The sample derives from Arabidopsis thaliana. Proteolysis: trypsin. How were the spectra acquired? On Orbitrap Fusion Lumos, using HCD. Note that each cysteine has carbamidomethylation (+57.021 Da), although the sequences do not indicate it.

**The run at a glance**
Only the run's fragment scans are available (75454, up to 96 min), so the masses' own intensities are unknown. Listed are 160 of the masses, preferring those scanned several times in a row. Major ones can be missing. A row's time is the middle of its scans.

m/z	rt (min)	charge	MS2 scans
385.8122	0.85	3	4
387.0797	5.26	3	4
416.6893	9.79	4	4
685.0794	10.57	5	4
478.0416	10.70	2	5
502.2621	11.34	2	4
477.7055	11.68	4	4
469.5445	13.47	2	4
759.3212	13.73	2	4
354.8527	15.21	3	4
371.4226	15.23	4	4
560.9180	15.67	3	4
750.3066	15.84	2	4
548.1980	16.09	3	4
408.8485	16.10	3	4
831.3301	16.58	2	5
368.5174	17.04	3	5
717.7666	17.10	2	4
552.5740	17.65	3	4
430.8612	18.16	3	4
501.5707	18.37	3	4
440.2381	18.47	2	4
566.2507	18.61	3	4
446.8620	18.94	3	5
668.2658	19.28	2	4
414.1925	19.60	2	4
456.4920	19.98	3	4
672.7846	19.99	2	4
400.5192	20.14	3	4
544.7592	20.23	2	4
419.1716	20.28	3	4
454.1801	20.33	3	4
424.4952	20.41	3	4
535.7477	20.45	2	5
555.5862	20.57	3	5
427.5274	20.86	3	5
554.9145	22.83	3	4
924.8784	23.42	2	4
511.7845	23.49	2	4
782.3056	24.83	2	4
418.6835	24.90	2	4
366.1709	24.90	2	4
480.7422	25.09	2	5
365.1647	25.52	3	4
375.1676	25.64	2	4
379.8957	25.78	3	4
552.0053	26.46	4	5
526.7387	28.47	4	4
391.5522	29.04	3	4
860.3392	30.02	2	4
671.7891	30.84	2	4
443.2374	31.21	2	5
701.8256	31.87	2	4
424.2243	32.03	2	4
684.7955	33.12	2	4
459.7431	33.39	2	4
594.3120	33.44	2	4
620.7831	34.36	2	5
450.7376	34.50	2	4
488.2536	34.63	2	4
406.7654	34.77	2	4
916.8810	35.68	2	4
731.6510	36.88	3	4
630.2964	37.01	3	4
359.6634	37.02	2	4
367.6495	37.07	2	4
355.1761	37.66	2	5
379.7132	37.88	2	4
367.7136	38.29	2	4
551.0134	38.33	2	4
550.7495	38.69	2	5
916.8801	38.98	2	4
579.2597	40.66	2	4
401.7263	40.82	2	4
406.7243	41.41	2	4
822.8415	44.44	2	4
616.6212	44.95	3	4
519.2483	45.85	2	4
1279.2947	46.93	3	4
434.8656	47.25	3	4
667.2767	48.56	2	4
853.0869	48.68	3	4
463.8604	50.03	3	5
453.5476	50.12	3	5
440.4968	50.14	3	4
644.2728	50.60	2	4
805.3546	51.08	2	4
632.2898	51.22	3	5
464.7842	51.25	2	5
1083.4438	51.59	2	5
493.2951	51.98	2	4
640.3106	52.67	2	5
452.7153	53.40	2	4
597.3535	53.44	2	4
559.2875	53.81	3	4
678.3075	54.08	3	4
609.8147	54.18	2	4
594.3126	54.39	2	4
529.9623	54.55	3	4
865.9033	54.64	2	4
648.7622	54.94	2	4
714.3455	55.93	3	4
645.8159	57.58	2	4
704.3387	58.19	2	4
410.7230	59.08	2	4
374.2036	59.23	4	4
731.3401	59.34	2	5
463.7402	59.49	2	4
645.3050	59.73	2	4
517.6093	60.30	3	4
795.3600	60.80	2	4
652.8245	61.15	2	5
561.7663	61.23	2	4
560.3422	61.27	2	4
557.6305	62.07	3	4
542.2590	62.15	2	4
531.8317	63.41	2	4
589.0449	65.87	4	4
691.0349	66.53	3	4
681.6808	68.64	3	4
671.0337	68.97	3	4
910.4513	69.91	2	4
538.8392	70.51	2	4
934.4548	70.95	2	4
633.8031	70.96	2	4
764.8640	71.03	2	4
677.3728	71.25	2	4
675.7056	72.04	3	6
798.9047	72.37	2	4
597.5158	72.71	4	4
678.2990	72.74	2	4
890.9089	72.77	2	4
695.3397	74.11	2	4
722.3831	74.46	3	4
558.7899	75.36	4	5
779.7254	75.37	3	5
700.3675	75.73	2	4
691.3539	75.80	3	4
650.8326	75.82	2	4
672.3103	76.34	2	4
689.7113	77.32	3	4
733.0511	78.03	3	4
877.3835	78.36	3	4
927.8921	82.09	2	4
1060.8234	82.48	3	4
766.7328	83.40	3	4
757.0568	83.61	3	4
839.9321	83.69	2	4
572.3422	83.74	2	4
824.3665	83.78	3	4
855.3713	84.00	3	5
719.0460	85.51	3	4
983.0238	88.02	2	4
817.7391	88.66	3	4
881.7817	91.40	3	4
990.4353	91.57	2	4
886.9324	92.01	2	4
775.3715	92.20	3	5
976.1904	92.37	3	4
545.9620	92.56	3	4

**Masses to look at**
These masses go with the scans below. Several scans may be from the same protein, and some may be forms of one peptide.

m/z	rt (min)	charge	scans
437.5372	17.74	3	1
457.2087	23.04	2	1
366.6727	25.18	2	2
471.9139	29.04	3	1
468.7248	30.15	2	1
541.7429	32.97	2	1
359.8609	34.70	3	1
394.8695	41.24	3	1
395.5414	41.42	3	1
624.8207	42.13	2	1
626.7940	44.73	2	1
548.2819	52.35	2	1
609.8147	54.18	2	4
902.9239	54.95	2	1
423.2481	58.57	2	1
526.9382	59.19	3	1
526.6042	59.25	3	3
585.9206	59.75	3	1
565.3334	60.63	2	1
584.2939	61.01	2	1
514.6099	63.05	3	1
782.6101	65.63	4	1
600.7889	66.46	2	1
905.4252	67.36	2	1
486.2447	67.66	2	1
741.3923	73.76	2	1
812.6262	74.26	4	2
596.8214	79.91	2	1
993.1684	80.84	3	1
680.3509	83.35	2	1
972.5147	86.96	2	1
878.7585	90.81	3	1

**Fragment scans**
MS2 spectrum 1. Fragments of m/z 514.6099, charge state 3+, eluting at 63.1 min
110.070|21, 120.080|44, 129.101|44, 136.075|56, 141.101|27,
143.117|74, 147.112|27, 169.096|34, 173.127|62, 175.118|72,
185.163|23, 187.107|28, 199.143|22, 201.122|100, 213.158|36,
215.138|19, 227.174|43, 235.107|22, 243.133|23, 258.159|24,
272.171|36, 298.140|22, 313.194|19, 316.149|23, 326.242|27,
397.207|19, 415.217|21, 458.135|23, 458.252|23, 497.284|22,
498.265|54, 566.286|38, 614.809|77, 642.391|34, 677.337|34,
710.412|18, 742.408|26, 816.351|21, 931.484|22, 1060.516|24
Peptide: SLIPAEEELEKQR
Chance of being right: 0.99
From: UTP:RNA uridylyltransferase 1 (URT1, O64642)
Fragment matches:
y1 175.118
y7 931.484
y8 1060.516
y9++ 566.286
y10++ 614.809
b2 201.122
a2 173.127
int. PAE 298.140

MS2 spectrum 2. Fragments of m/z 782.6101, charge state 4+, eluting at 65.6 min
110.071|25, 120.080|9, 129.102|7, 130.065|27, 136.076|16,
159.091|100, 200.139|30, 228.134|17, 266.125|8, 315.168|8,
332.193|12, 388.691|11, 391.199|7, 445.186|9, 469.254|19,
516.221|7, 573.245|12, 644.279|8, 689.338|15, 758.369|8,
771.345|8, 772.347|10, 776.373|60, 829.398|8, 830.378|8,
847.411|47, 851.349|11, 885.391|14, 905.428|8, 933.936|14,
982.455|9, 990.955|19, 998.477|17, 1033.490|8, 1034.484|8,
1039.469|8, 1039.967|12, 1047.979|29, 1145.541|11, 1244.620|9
Peptide: NLYNHENIFVADHGGGAGNNWASGYHQGK
Chance of being right: 0.99
From: Tubulin gamma-1 chain (TUBG1, P38557)
Fragment matches:
y3 332.193
y4 469.254
y6 689.338
y7 776.373
y7++ 388.691
y8 847.411
y9 1033.490
b2 228.134
b3 391.199
b6 771.345
b7 885.391
b8 998.477
b9 1145.541
b10 1244.620
b17++ 905.428
b18++ 933.936
b19++ 990.955
b20++ 1047.979
y1-H2O 129.102
y3-NH3 315.168
y7-H2O 758.369
y8-H2O 829.398
y8-NH3 830.378
y16-NH3++ 772.347
b20-NH3++ 1039.469
a2 200.139
int. HQ 266.125
int. SGYH 445.186
immonium H 110.071
immonium F 120.080
immonium Y 136.076
immonium W 159.091
y9 iso1 1034.484
b20-NH3++ iso1 1039.967

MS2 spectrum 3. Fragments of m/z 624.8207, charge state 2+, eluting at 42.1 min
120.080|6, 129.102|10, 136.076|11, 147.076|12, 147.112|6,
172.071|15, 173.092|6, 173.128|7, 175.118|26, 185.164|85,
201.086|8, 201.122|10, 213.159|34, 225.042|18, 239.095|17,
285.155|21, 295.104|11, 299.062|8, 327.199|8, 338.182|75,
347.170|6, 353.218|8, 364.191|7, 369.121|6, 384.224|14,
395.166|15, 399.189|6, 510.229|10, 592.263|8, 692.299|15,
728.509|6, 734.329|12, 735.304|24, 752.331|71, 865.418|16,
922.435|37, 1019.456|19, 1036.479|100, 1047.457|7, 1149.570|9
Peptide: VINGIQNGDYR
Chance of being right: 0.99
From: Tubulin gamma-1 chain (TUBG1, P38557)
Fragment matches:
y1 175.118
y2 338.182
y4 510.229
y6 752.331
y7 865.418
y8 922.435
y9 1036.479
y10 1149.570
b2 213.159
b3 327.199
b4 384.224
y6-H2O 734.329
y6-NH3 735.304
y9-NH3 1019.456
a2 185.164
int. NG 172.071
int. ING 285.155
immonium Y 136.076

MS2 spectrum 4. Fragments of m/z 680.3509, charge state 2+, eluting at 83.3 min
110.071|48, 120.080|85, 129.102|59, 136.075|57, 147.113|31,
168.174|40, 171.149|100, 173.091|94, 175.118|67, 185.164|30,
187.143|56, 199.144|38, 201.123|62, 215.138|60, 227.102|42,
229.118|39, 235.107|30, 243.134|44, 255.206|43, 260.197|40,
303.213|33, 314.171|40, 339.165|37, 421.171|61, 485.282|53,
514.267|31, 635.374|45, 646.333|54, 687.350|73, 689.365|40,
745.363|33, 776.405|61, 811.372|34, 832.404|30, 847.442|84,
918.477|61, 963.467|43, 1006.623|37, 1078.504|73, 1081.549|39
Peptide: IEVWWPMDKR
Chance of being right: 0.70
From: Sister chromatid cohesion protein PDS5 homolog A (PDS5A, B6EUB3), if the peptide is right
Fragment matches:
y1 175.118
y2 303.213
y5 646.333
y6 832.404
b2 243.134
a2 215.138

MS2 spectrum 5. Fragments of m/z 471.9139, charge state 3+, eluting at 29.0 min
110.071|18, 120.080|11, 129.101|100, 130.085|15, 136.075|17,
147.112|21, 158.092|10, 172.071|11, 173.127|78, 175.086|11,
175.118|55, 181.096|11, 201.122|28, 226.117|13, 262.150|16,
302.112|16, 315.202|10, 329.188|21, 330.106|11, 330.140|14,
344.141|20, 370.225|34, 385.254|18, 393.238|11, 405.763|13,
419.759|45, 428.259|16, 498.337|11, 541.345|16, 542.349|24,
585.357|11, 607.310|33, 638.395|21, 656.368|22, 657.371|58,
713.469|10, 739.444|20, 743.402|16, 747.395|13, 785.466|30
Peptide: SLSLEHEKVESR
Chance of being right: 0.90
From: Sister chromatid cohesion protein PDS5 homolog A (PDS5A, B6EUB3)
Fragment matches:
y1 175.118
y2 262.150
y6 747.395
y10++ 607.310
b2 201.122
y1-NH3 158.092
a2 173.127
immonium H 110.071

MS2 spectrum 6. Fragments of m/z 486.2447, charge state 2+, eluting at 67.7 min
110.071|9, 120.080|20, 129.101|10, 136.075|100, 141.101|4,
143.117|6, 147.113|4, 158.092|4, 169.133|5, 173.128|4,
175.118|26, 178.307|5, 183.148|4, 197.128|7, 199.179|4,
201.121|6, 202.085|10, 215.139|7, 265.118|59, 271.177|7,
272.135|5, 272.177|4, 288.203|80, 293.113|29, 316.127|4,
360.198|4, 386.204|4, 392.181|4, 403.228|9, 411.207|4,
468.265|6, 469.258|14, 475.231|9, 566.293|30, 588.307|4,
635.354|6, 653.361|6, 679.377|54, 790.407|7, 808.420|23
Peptide: YEIYDLR
Chance of being right: 0.99
From: F-box/kelch-repeat protein At1g24800 (At1g24800, P0DI02)
Fragment matches:
y1 175.118
y2 288.203
y3 403.228
y4 566.293
y5 679.377
y6 808.420
b2 293.113
y1-NH3 158.092
y2-NH3 271.177
y3-NH3 386.204
y6-H2O 790.407
a2 265.118
int. IYD 392.181
immonium Y 136.075

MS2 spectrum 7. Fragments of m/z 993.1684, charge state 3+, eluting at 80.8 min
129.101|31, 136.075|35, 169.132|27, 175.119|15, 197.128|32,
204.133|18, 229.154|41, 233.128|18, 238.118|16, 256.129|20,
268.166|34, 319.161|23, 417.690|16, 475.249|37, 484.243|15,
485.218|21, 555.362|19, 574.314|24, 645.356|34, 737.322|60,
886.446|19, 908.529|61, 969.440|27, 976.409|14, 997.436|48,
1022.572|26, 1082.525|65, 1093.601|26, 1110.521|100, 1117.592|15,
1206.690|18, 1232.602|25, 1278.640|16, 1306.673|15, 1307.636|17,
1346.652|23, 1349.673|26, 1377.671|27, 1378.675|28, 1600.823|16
Peptide: SRDYTNPYLPVAPSAIDSTGQVAVGVDGK
Chance of being right: 0.90
From: Polypyrimidine tract-binding protein homolog 2 (At5g53180, Q9FGL9)
Fragment matches:
y2 204.133
y3 319.161
y5 475.249
y6 574.314
y7 645.356
y12 1117.592
y13 1232.602
y17 1600.823
b6 737.322
b7++ 417.690
b8 997.436
b9 1110.521
b12 1377.671
y1-H2O 129.101
b27-H2O++ 1378.675
a8 969.440
a9 1082.525
int. PV-CO 169.132
int. PV 197.128
int. APS-H2O 238.118
int. APS 256.129
int. PVA 268.166
int. PSAID 484.243
immonium Y 136.075
Likely interfering peptide: SVVESNYLANPANAPGILR [z=2] - y1 175.119, y5 555.362, y9 908.529, y10 1022.572, y12 1206.690

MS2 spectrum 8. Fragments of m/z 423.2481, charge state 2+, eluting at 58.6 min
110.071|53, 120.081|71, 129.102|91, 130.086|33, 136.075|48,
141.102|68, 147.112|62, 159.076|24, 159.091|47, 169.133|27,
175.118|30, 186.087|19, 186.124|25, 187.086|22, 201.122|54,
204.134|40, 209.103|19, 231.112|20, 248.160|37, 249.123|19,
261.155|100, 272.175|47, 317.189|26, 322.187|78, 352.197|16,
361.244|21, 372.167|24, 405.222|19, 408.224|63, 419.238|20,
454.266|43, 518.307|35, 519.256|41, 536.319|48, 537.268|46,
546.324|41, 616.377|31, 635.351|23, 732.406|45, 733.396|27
Peptide: LWNALTK
Chance of being right: 0.99
From: F-box/kelch-repeat protein At1g24800 (At1g24800, P0DI02)
Fragment matches:
y1 147.112
y2 248.160
y3 361.244
y5 546.324
y6 732.406
y1-H2O 129.102
y1-NH3 130.086
a2 272.175
int. WNA 372.167
immonium W 159.091
Likely interfering peptide: LAHITPVEFGGK [z=3] - y2 204.134, y3 261.155, b3 322.187, y4 408.224, b5 536.319, y5 537.268

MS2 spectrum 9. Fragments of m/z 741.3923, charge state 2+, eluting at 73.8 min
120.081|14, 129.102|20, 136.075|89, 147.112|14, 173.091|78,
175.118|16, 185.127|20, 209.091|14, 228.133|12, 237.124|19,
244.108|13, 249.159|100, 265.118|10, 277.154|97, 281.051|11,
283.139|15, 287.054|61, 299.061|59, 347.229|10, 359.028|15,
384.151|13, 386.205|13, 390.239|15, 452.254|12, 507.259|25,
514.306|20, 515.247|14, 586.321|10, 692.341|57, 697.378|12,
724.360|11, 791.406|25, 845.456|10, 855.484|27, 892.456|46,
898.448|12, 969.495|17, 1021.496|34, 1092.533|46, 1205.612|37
Peptide: YLLAETVGQCSLK
Chance of being right: 0.90
From: Polypyrimidine tract-binding protein homolog 2 (At5g53180, Q9FGL9)
Fragment matches:
y1 147.112
y3 347.229
y4 507.259
y6 692.341
y7 791.406
y8 892.456
y9 1021.496
y10 1092.533
y11 1205.612
b2 277.154
b3 390.239
y1-H2O 129.102
a2 249.159
int. LA 185.127
int. TVGQ 386.205
immonium Y 136.075

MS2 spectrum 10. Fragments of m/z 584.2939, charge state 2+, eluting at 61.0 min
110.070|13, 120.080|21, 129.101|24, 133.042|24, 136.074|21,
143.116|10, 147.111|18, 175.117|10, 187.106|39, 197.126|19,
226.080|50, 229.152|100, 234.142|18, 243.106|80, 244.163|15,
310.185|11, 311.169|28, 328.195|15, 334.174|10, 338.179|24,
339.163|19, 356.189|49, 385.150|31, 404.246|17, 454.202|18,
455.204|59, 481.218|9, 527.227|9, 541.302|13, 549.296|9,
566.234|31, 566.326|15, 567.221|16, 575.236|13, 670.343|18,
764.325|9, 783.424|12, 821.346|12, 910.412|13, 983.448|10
Peptide: [Gln->pyro-Glu]-QLCLEHGISK
Chance of being right: 0.99
From: Tubulin gamma-1 chain (TUBG1, P38557) (or a close relative)
Fragment matches:
y1 147.111
y2 234.142
y4 404.246
y5 541.302
y6 670.343
y7 783.424
b3 385.150
b6 764.325
b7 821.346
y1-H2O 129.101
a2 197.126
immonium H 110.070
immonium C(cam) 133.042

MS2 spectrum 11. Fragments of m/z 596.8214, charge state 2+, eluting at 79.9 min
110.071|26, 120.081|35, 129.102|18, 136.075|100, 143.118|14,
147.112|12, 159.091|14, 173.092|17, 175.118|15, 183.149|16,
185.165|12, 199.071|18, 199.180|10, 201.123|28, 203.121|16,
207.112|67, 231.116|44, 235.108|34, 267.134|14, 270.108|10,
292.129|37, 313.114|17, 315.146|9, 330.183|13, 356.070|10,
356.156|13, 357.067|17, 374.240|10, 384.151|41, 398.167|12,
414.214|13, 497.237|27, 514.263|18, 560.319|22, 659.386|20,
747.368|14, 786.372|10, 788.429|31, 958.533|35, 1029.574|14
Peptide: YAGIEVWQVK
Chance of being right: 0.99
From: Calreticulin-3 (CRT3, O04153)
Fragment matches:
y1 147.112
y3 374.240
y4 560.319
y5 659.386
y6 788.429
y8 958.533
y9 1029.574
b2 235.108
b3 292.129
y1-H2O 129.102
a2 207.112
int. WQ 315.146
int. VWQ 414.214
immonium Y 136.075
immonium W 159.091

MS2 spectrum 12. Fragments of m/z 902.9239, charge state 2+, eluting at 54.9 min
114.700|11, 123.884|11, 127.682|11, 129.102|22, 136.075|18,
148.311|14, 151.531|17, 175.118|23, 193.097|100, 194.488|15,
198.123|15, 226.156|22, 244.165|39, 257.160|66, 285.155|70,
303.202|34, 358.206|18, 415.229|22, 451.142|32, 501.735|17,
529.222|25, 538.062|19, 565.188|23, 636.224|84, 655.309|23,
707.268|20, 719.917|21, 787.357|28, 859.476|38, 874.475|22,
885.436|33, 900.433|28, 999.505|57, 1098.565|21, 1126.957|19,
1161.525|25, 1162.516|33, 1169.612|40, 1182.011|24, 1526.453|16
Peptide: unassigned

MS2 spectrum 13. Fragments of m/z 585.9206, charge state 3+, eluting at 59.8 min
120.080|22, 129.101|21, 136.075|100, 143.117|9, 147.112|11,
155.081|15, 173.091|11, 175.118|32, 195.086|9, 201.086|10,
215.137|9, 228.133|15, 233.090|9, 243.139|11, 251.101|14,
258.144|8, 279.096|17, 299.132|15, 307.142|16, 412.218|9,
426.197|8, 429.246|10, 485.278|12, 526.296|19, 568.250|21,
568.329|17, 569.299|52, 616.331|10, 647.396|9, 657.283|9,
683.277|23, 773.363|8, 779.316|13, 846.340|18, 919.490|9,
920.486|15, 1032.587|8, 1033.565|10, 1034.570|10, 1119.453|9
Peptide: EALEGHCIYDGGFCK
Chance of being right: 0.99
From: Polypyrimidine tract-binding protein homolog 2 (At5g53180, Q9FGL9)
Fragment matches:
y1 147.112
y2 307.142
y5 568.250
y6 683.277
y7 846.340
y9 1119.453
b2 201.086
y1-H2O 129.101
b7-H2O 779.316
a2 173.091
int. GH 195.086
int. YD-CO 251.101
int. YD 279.096
immonium F 120.080
immonium Y 136.075

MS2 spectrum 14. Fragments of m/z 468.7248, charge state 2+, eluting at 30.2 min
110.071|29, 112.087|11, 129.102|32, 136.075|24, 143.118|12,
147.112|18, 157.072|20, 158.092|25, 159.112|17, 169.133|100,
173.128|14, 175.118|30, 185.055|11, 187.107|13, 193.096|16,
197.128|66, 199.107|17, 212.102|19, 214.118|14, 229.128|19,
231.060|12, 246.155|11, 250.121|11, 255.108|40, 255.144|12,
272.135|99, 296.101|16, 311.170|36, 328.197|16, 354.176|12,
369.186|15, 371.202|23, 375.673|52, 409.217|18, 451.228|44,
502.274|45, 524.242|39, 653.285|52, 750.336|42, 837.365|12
Peptide: VSPEDAYR
Chance of being right: 0.98
From: UTP:RNA uridylyltransferase 1 (URT1, O64642)
Fragment matches:
y1 175.118
y3 409.217
y4 524.242
y5 653.285
y6 750.336
y6++ 375.673
y7 837.365
b2 187.107
y1-NH3 158.092
a2 159.112
immonium R-NH3 112.087
immonium Y 136.075

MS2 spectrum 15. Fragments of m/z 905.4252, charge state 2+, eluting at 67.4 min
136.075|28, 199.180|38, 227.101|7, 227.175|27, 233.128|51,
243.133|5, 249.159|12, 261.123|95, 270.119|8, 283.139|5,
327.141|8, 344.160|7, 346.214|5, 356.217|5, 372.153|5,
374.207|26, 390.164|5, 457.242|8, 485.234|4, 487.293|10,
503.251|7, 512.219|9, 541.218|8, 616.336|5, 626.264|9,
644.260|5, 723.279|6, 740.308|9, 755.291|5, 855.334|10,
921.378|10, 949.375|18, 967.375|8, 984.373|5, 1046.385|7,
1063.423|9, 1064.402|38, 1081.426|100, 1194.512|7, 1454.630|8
Peptide: LLEPYIPEDNNGQGHN
Chance of being right: 0.99
From: UTP:RNA uridylyltransferase 1 (URT1, O64642)
Fragment matches:
y2 270.119
y3 327.141
y5 512.219
y6 626.264
y7 740.308
y8 855.334
y9 984.373
y10 1081.426
y10++ 541.218
y11 1194.512
y13 1454.630
b2 227.175
b3 356.217
b5 616.336
y7-NH3 723.279
y10-H2O 1063.423
y10-NH3 1064.402
a2 199.180
int. EP 227.101
int. PY-CO 233.128
int. LE 243.133
int. PY 261.123
int. EPY-H2O 372.153
int. PYI 374.207
int. EPY 390.164
int. LEPY 503.251
immonium Y 136.075

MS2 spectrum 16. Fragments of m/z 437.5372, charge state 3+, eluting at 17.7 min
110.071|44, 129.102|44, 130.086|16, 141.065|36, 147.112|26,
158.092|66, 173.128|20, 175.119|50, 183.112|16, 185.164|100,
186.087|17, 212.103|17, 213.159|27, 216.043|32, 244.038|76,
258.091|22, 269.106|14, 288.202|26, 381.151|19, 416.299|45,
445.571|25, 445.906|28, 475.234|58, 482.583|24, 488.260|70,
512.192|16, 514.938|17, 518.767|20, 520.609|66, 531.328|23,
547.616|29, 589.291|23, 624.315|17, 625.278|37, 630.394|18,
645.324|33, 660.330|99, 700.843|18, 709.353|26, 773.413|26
Peptide: IMHQDPNPCAK
Chance of being right: 0.90
From: UTP:RNA uridylyltransferase 1 (URT1, O64642)
Fragment matches:
y1 147.112
y4 475.234
b5 625.278
y1-H2O 129.102
y1-NH3 130.086
immonium H 110.071

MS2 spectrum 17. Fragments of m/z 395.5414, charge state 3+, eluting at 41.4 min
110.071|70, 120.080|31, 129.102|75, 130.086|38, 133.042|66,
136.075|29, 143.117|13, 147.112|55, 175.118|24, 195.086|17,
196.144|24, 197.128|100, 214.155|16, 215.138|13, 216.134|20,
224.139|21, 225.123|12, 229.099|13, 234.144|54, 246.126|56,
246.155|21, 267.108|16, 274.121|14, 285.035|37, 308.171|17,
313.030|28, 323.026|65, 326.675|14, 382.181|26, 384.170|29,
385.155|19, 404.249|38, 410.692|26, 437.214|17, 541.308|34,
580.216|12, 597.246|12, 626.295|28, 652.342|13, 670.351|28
Relative to scan 10, this peptide measures about 17.03 Da heavier. Shared peaks include scan 10's y1, y2, y4, y5 and y6.
Peptide: QLCLEHGISK
Chance of being right: 0.99
From: Tubulin gamma-1 chain (TUBG1, P38557) (or a close relative)
Fragment matches:
y1 147.112
y2 234.144
y4 404.249
y5 541.308
y6 670.351
y1-H2O 129.102
y1-NH3 130.086
y2-H2O 216.134
y6-H2O 652.342
y6-H2O++ 326.675
b2-H2O 224.139
b2-NH3 225.123
b3-H2O 384.170
b3-NH3 385.155
b5-H2O 626.295
b6-H2O++ 382.181
b7-H2O++ 410.692
a2 214.155
int. HG 195.086
int. LC-CO 246.126
int. EH 267.108
int. LC 274.121
int. HGI 308.171
int. LEHG 437.214
immonium H 110.071
immonium C(cam) 133.042

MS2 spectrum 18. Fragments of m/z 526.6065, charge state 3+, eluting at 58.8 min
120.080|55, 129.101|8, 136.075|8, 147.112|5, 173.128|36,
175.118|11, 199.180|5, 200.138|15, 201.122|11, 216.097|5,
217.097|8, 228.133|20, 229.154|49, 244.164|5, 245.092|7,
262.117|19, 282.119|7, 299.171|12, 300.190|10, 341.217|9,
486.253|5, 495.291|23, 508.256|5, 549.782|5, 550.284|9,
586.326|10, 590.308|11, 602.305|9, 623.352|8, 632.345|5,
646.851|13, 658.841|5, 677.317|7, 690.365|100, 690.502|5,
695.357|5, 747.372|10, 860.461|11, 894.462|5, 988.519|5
Peptide: FNLSQQIDHPGPPK
Chance of being right: 0.99
From: UTP:RNA uridylyltransferase 1 (URT1, O64642)
Fragment matches:
y1 147.112
y2 244.164
y3 341.217
y5 495.291
y6 632.345
y7 747.372
y8 860.461
y9 988.519
y11++ 602.305
y12++ 658.841
b2 262.117
y1-H2O 129.101
y9-NH3++ 486.253
y10-H2O++ 549.782
y10-NH3++ 550.284
b2-NH3 245.092
immonium F 120.080

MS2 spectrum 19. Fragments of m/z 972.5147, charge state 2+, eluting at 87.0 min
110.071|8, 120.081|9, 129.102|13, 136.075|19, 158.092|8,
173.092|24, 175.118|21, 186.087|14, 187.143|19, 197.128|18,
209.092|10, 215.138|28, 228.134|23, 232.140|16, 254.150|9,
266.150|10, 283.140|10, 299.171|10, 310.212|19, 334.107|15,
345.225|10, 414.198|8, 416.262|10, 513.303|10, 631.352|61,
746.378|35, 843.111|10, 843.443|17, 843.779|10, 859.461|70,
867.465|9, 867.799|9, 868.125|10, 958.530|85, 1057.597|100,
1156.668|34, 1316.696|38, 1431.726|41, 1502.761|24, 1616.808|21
Peptide: LTLNADCVVVLDNTALGR
Chance of being right: 0.99
From: Tubulin gamma-1 chain (TUBG1, P38557)
Fragment matches:
y1 175.118
y2 232.140
y3 345.225
y4 416.262
y6 631.352
y7 746.378
y8 859.461
y9 958.530
y10 1057.597
y11 1156.668
y12 1316.696
y13 1431.726
y14 1502.761
y15 1616.808
b2 215.138
b5 513.303
y1-NH3 158.092
b2-H2O 197.128
b3-H2O 310.212
a2 187.143
int. TA 173.092
int. NA 186.087
int. LN 228.134
int. LNA 299.171
int. LNAD 414.198

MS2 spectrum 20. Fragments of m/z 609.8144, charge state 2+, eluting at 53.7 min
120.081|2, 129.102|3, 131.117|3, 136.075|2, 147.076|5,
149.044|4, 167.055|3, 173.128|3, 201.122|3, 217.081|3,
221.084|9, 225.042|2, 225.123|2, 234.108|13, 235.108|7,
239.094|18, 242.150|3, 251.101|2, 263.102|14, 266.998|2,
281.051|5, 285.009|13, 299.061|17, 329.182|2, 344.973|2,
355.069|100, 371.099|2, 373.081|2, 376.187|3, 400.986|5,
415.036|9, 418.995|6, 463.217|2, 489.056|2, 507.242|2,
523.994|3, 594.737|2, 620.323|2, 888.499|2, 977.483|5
Peptide: LQDELLDSASK
Chance of being right: 0.90
From: SAM-dependent MTase RsmB/NOP-type domain-containing protein (Q9LK54)
Fragment matches:
y5 507.242
y6 620.323
y9 977.483
b2 242.150
y1-H2O 129.102
b2-NH3 225.123
a3 329.182

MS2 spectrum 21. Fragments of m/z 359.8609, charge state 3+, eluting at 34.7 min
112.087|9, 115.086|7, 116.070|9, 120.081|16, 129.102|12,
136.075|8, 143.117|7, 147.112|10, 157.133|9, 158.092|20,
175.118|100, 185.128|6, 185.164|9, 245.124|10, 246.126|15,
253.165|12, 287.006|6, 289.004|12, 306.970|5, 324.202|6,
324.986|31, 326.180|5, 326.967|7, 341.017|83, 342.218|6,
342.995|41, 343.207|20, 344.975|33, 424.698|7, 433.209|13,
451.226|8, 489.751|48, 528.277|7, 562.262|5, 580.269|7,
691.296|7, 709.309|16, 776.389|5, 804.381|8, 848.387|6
Peptide: VLREEFER
Chance of being right: 0.99
From: UTP:RNA uridylyltransferase 1 (URT1, O64642)
Fragment matches:
y1 175.118
y3 451.226
y4 580.269
y5 709.309
y6++ 433.209
y7++ 489.751
y1-NH3 158.092
y4-H2O 562.262
y5-H2O 691.296
y6-NH3 848.387
y6-NH3++ 424.698
a2 185.164
int. LREE 528.277
immonium R-NH3 112.087
immonium F 120.081

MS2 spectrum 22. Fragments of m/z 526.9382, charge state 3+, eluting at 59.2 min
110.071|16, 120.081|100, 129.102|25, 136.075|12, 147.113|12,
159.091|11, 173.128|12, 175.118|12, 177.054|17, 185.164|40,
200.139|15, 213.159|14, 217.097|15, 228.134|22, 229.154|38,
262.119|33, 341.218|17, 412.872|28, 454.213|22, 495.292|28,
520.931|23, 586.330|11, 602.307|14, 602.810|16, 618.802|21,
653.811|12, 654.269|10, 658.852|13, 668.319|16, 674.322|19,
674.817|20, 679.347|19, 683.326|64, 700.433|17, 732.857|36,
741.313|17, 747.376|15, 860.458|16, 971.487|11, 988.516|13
Peptide: FNLSQQIDHPGPPK via the M+1 peak
Chance of being right: 0.90
From: UTP:RNA uridylyltransferase 1 (URT1, O64642)
Fragment matches:
y1 147.113
y3 341.218
y5 495.292
y7 747.376
y8 860.458
y9 988.516
y11++ 602.307
y12++ 658.852
b2 262.119
y1-H2O 129.102
y9-NH3 971.487
prec-NH3+++ 520.931
immonium H 110.071
immonium F 120.081
y11++ iso1 602.810

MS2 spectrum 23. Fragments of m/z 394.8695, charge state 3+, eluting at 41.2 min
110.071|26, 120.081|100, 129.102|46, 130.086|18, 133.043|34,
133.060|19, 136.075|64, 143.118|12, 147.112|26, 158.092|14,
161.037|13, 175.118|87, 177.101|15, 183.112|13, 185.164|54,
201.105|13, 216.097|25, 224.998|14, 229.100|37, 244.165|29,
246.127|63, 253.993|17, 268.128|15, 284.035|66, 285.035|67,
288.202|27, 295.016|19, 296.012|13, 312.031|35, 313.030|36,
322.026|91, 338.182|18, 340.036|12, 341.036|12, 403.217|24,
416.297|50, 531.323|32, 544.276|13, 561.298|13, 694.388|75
Peptide: CLSQYDKLR
Chance of being right: 0.99
From: Tubulin gamma-1 chain (TUBG1, P38557) (or a close relative)
Fragment matches:
y1 175.118
y2 288.202
y3 416.297
y4 531.323
y5 694.388
y1-NH3 158.092
y6-NH3++ 403.217
a1 133.043
a2 246.127
immonium Y 136.075

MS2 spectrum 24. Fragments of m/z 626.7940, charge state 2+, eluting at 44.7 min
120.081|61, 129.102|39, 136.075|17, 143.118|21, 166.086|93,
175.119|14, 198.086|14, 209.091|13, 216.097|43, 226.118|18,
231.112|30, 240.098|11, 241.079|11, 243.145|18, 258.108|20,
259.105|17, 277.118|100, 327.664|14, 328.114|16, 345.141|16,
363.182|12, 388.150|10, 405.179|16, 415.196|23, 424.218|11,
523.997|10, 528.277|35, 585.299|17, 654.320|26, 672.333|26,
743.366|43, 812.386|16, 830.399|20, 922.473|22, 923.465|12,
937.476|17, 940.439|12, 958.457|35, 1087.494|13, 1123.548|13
Peptide: NKGDIGSASQEF
Chance of being right: 0.99
From: Probable histone H2AXa (At1g08880, O04848) (or a close relative)
Fragment matches:
y1 166.086
b2 243.145
b4 415.196
b5 528.277
b6 585.299
b7 672.333
b8 743.366
b9 830.399
b10 958.457
b11 1087.494
y2-H2O 277.118
y3-H2O 405.179
b2-NH3 226.118
b7-H2O 654.320
b7-H2O++ 327.664
b8-H2O++ 363.182
b9-H2O 812.386
b10-H2O 940.439
int. SQ-H2O 198.086
int. SQ 216.097
int. QE-H2O 240.098
int. QE 258.108
int. SQE 345.141
immonium F 120.081

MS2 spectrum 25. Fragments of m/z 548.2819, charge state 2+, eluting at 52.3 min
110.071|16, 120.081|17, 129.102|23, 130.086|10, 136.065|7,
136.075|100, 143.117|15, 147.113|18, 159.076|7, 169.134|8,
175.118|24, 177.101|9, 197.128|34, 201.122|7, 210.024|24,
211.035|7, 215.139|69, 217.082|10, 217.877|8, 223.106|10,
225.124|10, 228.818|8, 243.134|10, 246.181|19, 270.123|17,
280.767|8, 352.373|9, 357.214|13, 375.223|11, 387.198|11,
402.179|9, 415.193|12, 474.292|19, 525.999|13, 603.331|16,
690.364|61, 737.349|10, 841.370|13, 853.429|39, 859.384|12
Peptide: ELYSEVEVK
Chance of being right: 0.99
From: 110 kDa U5 small nuclear ribonucleoprotein component CLO (CLO, Q9LNC5)
Fragment matches:
y1 147.113
y2 246.181
y3 375.223
y4 474.292
y5 603.331
y6 690.364
y7 853.429
b2 243.134
y1-H2O 129.102
y1-NH3 130.086
y3-H2O 357.214
b2-H2O 225.124
a2 215.139
int. SE 217.082
immonium Y 136.075

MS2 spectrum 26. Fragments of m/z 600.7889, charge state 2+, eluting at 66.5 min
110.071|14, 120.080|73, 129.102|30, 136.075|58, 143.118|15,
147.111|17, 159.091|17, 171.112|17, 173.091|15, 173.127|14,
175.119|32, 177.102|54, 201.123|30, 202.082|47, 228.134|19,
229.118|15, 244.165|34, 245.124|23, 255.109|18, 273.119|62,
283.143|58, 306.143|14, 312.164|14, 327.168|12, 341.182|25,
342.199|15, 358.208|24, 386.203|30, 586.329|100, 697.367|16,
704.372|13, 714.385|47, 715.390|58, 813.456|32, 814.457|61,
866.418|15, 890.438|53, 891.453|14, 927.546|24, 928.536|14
Peptide: FYGEGLNCLK
Chance of being right: 0.90
From: AT-rich interactive domain-containing protein 3 (ARID3, Q940Y3)
Fragment matches:
y1 147.111
y6 704.372
y8 890.438
y1-H2O 129.102
a2 283.143
immonium F 120.080
immonium Y 136.075

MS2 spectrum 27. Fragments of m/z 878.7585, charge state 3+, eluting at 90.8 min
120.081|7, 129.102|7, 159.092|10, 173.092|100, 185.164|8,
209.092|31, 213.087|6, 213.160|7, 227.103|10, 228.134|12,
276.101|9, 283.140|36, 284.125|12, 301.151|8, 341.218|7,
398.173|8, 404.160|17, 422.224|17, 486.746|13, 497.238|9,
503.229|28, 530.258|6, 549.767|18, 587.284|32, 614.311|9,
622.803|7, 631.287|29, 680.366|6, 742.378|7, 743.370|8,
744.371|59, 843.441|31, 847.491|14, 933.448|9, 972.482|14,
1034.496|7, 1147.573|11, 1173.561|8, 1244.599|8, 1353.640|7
Peptide: WKNPWIDNPEFEDDPDLYVLK via the M+1 peak
Chance of being right: 0.60
From: Calreticulin-3 (CRT3, O04153), if the peptide is right
Fragment matches:
y7 847.491
y11 1353.640
y1-H2O 129.102
immonium F 120.081
immonium W 159.092

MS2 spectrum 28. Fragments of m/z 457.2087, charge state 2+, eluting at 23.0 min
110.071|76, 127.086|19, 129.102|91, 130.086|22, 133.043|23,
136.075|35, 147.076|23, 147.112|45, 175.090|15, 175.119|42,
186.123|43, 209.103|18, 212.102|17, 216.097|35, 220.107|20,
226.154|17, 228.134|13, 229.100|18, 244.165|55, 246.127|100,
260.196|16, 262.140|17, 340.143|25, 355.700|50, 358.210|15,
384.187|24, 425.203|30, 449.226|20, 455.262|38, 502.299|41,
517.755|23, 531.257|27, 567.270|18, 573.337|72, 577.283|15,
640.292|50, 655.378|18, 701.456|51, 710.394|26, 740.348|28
Compared with scan 23, this peptide measures about 269.18 Da lighter. Moved by the same mass: scan 23's y3 to 147.112 (y1 here), y4 to 262.140 (y2 here), y5 to 425.203 (y3 here).
Peptide: CLSQYDK
Chance of being right: 0.99
From: Tubulin gamma-1 chain (TUBG1, P38557) (or a close relative)
Fragment matches:
y1 147.112
y2 262.140
y3 425.203
y5 640.292
y1-H2O 129.102
y1-NH3 130.086
a1 133.043
a2 246.127
immonium Y 136.075

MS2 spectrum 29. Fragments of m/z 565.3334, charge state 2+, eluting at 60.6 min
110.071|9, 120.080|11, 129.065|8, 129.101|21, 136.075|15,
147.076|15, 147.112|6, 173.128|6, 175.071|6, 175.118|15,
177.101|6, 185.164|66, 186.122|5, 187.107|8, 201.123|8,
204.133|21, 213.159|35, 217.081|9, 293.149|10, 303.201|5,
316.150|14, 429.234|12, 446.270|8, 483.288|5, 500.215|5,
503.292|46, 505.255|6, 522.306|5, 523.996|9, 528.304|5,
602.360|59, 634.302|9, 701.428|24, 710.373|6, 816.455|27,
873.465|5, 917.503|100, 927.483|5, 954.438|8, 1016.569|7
Peptide: LVTDVVGGTIR
Chance of being right: 0.99
From: SAM-dependent MTase RsmB/NOP-type domain-containing protein (Q9LK54)
Fragment matches:
y1 175.118
y4 446.270
y5 503.292
y6 602.360
y7 701.428
y8 816.455
y9 917.503
y10 1016.569
b2 213.159
b4 429.234
b5 528.304
a2 185.164
int. VT-CO 173.128
int. VT 201.123
int. TD 217.081
int. VTD 316.150

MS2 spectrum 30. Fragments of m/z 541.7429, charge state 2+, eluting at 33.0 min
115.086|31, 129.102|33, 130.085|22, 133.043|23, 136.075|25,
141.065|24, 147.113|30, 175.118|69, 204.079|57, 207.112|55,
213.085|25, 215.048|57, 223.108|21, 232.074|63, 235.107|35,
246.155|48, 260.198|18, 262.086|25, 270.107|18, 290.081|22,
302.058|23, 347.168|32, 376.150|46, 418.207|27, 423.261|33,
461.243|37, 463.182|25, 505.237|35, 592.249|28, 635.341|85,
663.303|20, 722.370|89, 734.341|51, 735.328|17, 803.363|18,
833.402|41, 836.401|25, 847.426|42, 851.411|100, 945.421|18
Peptide: ACESPDYIK
Chance of being right: 0.99
From: Tubulin gamma-1 chain (TUBG1, P38557) (or a close relative)
Fragment matches:
y1 147.113
y2 260.198
y3 423.261
y5 635.341
y6 722.370
y7 851.411
b2 232.074
y1-H2O 129.102
y1-NH3 130.085
y7-H2O 833.402
a2 204.079
int. PDY 376.150
int. SPDY 463.182
immonium C(cam) 133.043
immonium Y 136.075

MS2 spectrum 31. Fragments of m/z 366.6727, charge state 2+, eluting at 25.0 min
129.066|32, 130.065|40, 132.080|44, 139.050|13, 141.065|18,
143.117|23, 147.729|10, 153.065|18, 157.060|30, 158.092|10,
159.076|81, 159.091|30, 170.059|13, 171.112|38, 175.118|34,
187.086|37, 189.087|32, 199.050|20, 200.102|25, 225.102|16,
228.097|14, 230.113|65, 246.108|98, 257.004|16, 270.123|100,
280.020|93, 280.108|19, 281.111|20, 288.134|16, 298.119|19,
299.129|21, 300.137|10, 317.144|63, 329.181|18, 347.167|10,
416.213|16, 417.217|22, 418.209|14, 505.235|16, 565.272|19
Peptide: no peptide assigned

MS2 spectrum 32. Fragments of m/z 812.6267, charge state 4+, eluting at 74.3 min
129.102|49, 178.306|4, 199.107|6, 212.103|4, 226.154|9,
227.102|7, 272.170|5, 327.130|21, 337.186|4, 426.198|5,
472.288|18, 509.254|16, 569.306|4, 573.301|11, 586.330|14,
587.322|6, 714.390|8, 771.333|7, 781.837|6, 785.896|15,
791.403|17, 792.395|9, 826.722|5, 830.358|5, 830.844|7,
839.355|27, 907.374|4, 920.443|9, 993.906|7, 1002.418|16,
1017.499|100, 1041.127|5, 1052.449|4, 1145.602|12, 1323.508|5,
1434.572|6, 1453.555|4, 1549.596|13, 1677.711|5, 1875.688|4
Peptide: KPEDWDDREYIDDPNDVKPEGFDSIPR
Chance of being right: 0.90
From: Calreticulin-3 (CRT3, O04153)
Fragment matches:
y2 272.170
y4 472.288
y5 587.322
y7 791.403
y8 920.443
y9 1017.499
y9++ 509.254
y10 1145.602
y10++ 573.301
y14++ 785.896
b2 226.154
b6 771.333
b12++ 781.837
b13 1677.711
b13++ 839.355
b16++ 1002.418
y5-H2O 569.306
b3-H2O 337.186
b4-NH3++ 227.102
b13-H2O++ 830.358
b13-NH3++ 830.844
b16-NH3++ 993.906
int. PN 212.103
int. DPN 327.130
int. PNDV 426.198

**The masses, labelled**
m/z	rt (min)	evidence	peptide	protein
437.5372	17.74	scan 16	IMHQDPNPCAK	URT1
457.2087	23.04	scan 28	CLSQYDK	TUBG1 (or a close relative)
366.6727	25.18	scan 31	not assigned	-
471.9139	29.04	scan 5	SLSLEHEKVESR	PDS5A
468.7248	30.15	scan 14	VSPEDAYR	URT1
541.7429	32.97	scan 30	ACESPDYIK	TUBG1 (or a close relative)
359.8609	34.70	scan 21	VLREEFER	URT1
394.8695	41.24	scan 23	CLSQYDKLR	TUBG1 (or a close relative)
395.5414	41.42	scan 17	QLCLEHGISK	TUBG1 (or a close relative)
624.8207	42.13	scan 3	VINGIQNGDYR	TUBG1
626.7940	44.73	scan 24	NKGDIGSASQEF	At1g08880 (or a close relative)
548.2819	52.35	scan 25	ELYSEVEVK	CLO
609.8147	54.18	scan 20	LQDELLDSASK	SAM-dependent MTase RsmB/NOP-type domain-containing protein (Q9LK54)
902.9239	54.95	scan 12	not assigned	-
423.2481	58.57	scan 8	LWNALTK	At1g24800
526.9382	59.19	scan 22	FNLSQQIDHPGPPK via the M+1 peak	URT1
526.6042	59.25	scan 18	FNLSQQIDHPGPPK	URT1
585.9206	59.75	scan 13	EALEGHCIYDGGFCK	At5g53180
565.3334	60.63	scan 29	LVTDVVGGTIR	SAM-dependent MTase RsmB/NOP-type domain-containing protein (Q9LK54)
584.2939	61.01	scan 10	[Gln->pyro-Glu]-QLCLEHGISK	TUBG1 (or a close relative)
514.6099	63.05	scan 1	SLIPAEEELEKQR	URT1
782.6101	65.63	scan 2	NLYNHENIFVADHGGGAGNNWASGYHQGK	TUBG1
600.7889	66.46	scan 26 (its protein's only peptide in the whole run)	FYGEGLNCLK	ARID3 (rests on one peptide)
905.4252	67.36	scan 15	LLEPYIPEDNNGQGHN	URT1
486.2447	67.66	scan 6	YEIYDLR	At1g24800
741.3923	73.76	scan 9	YLLAETVGQCSLK	At5g53180
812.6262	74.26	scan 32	KPEDWDDREYIDDPNDVKPEGFDSIPR	CRT3
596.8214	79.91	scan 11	YAGIEVWQVK	CRT3
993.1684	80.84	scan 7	SRDYTNPYLPVAPSAIDSTGQVAVGVDGK	At5g53180
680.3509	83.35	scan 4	IEVWWPMDKR (uncertain)	PDS5A, if the peptide is right
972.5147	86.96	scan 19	LTLNADCVVVLDNTALGR	TUBG1
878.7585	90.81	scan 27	WKNPWIDNPEFEDDPDLYVLK via the M+1 peak (uncertain)	CRT3, if the peptide is right

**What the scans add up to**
- Scans 1, 14, 15, 16, 18, 21 and 22: 6 peptides of UTP:RNA uridylyltransferase 1 (URT1, O64642). These scans cover residues 115-122, 304-317, 444-456, 727-734 and 738-764 of its 764 residues.
- Scans 2, 3, 10, 17, 19, 23, 28 and 30: 7 peptides of Tubulin gamma-1 chain (TUBG1, P38557). These scans cover residues 24-33, 73-112, 195-212, 393-401 and 440-448 of its 474 residues. 4 of the peptides could also come from a close relative.
- Scans 6 and 8: 2 peptides of F-box/kelch-repeat protein At1g24800 (At1g24800, P0DI02). These scans cover residues 55-61 and 186-192 of its 433 residues.
- Scans 7, 9 and 13: 3 peptides of Polypyrimidine tract-binding protein homolog 2 (At5g53180, Q9FGL9). These scans cover residues 179-191, 209-237 and 301-315 of its 429 residues.
- Scans 11 and 32: 2 peptides of Calreticulin-3 (CRT3, O04153). These scans cover residues 224-250 and 323-332 of its 424 residues. Scan 27 may belong here too.
- Scans 20 and 29: 2 peptides of SAM-dependent MTase RsmB/NOP-type domain-containing protein (Q9LK54). These scans cover residues 119-129 and 446-456 of its 531 residues.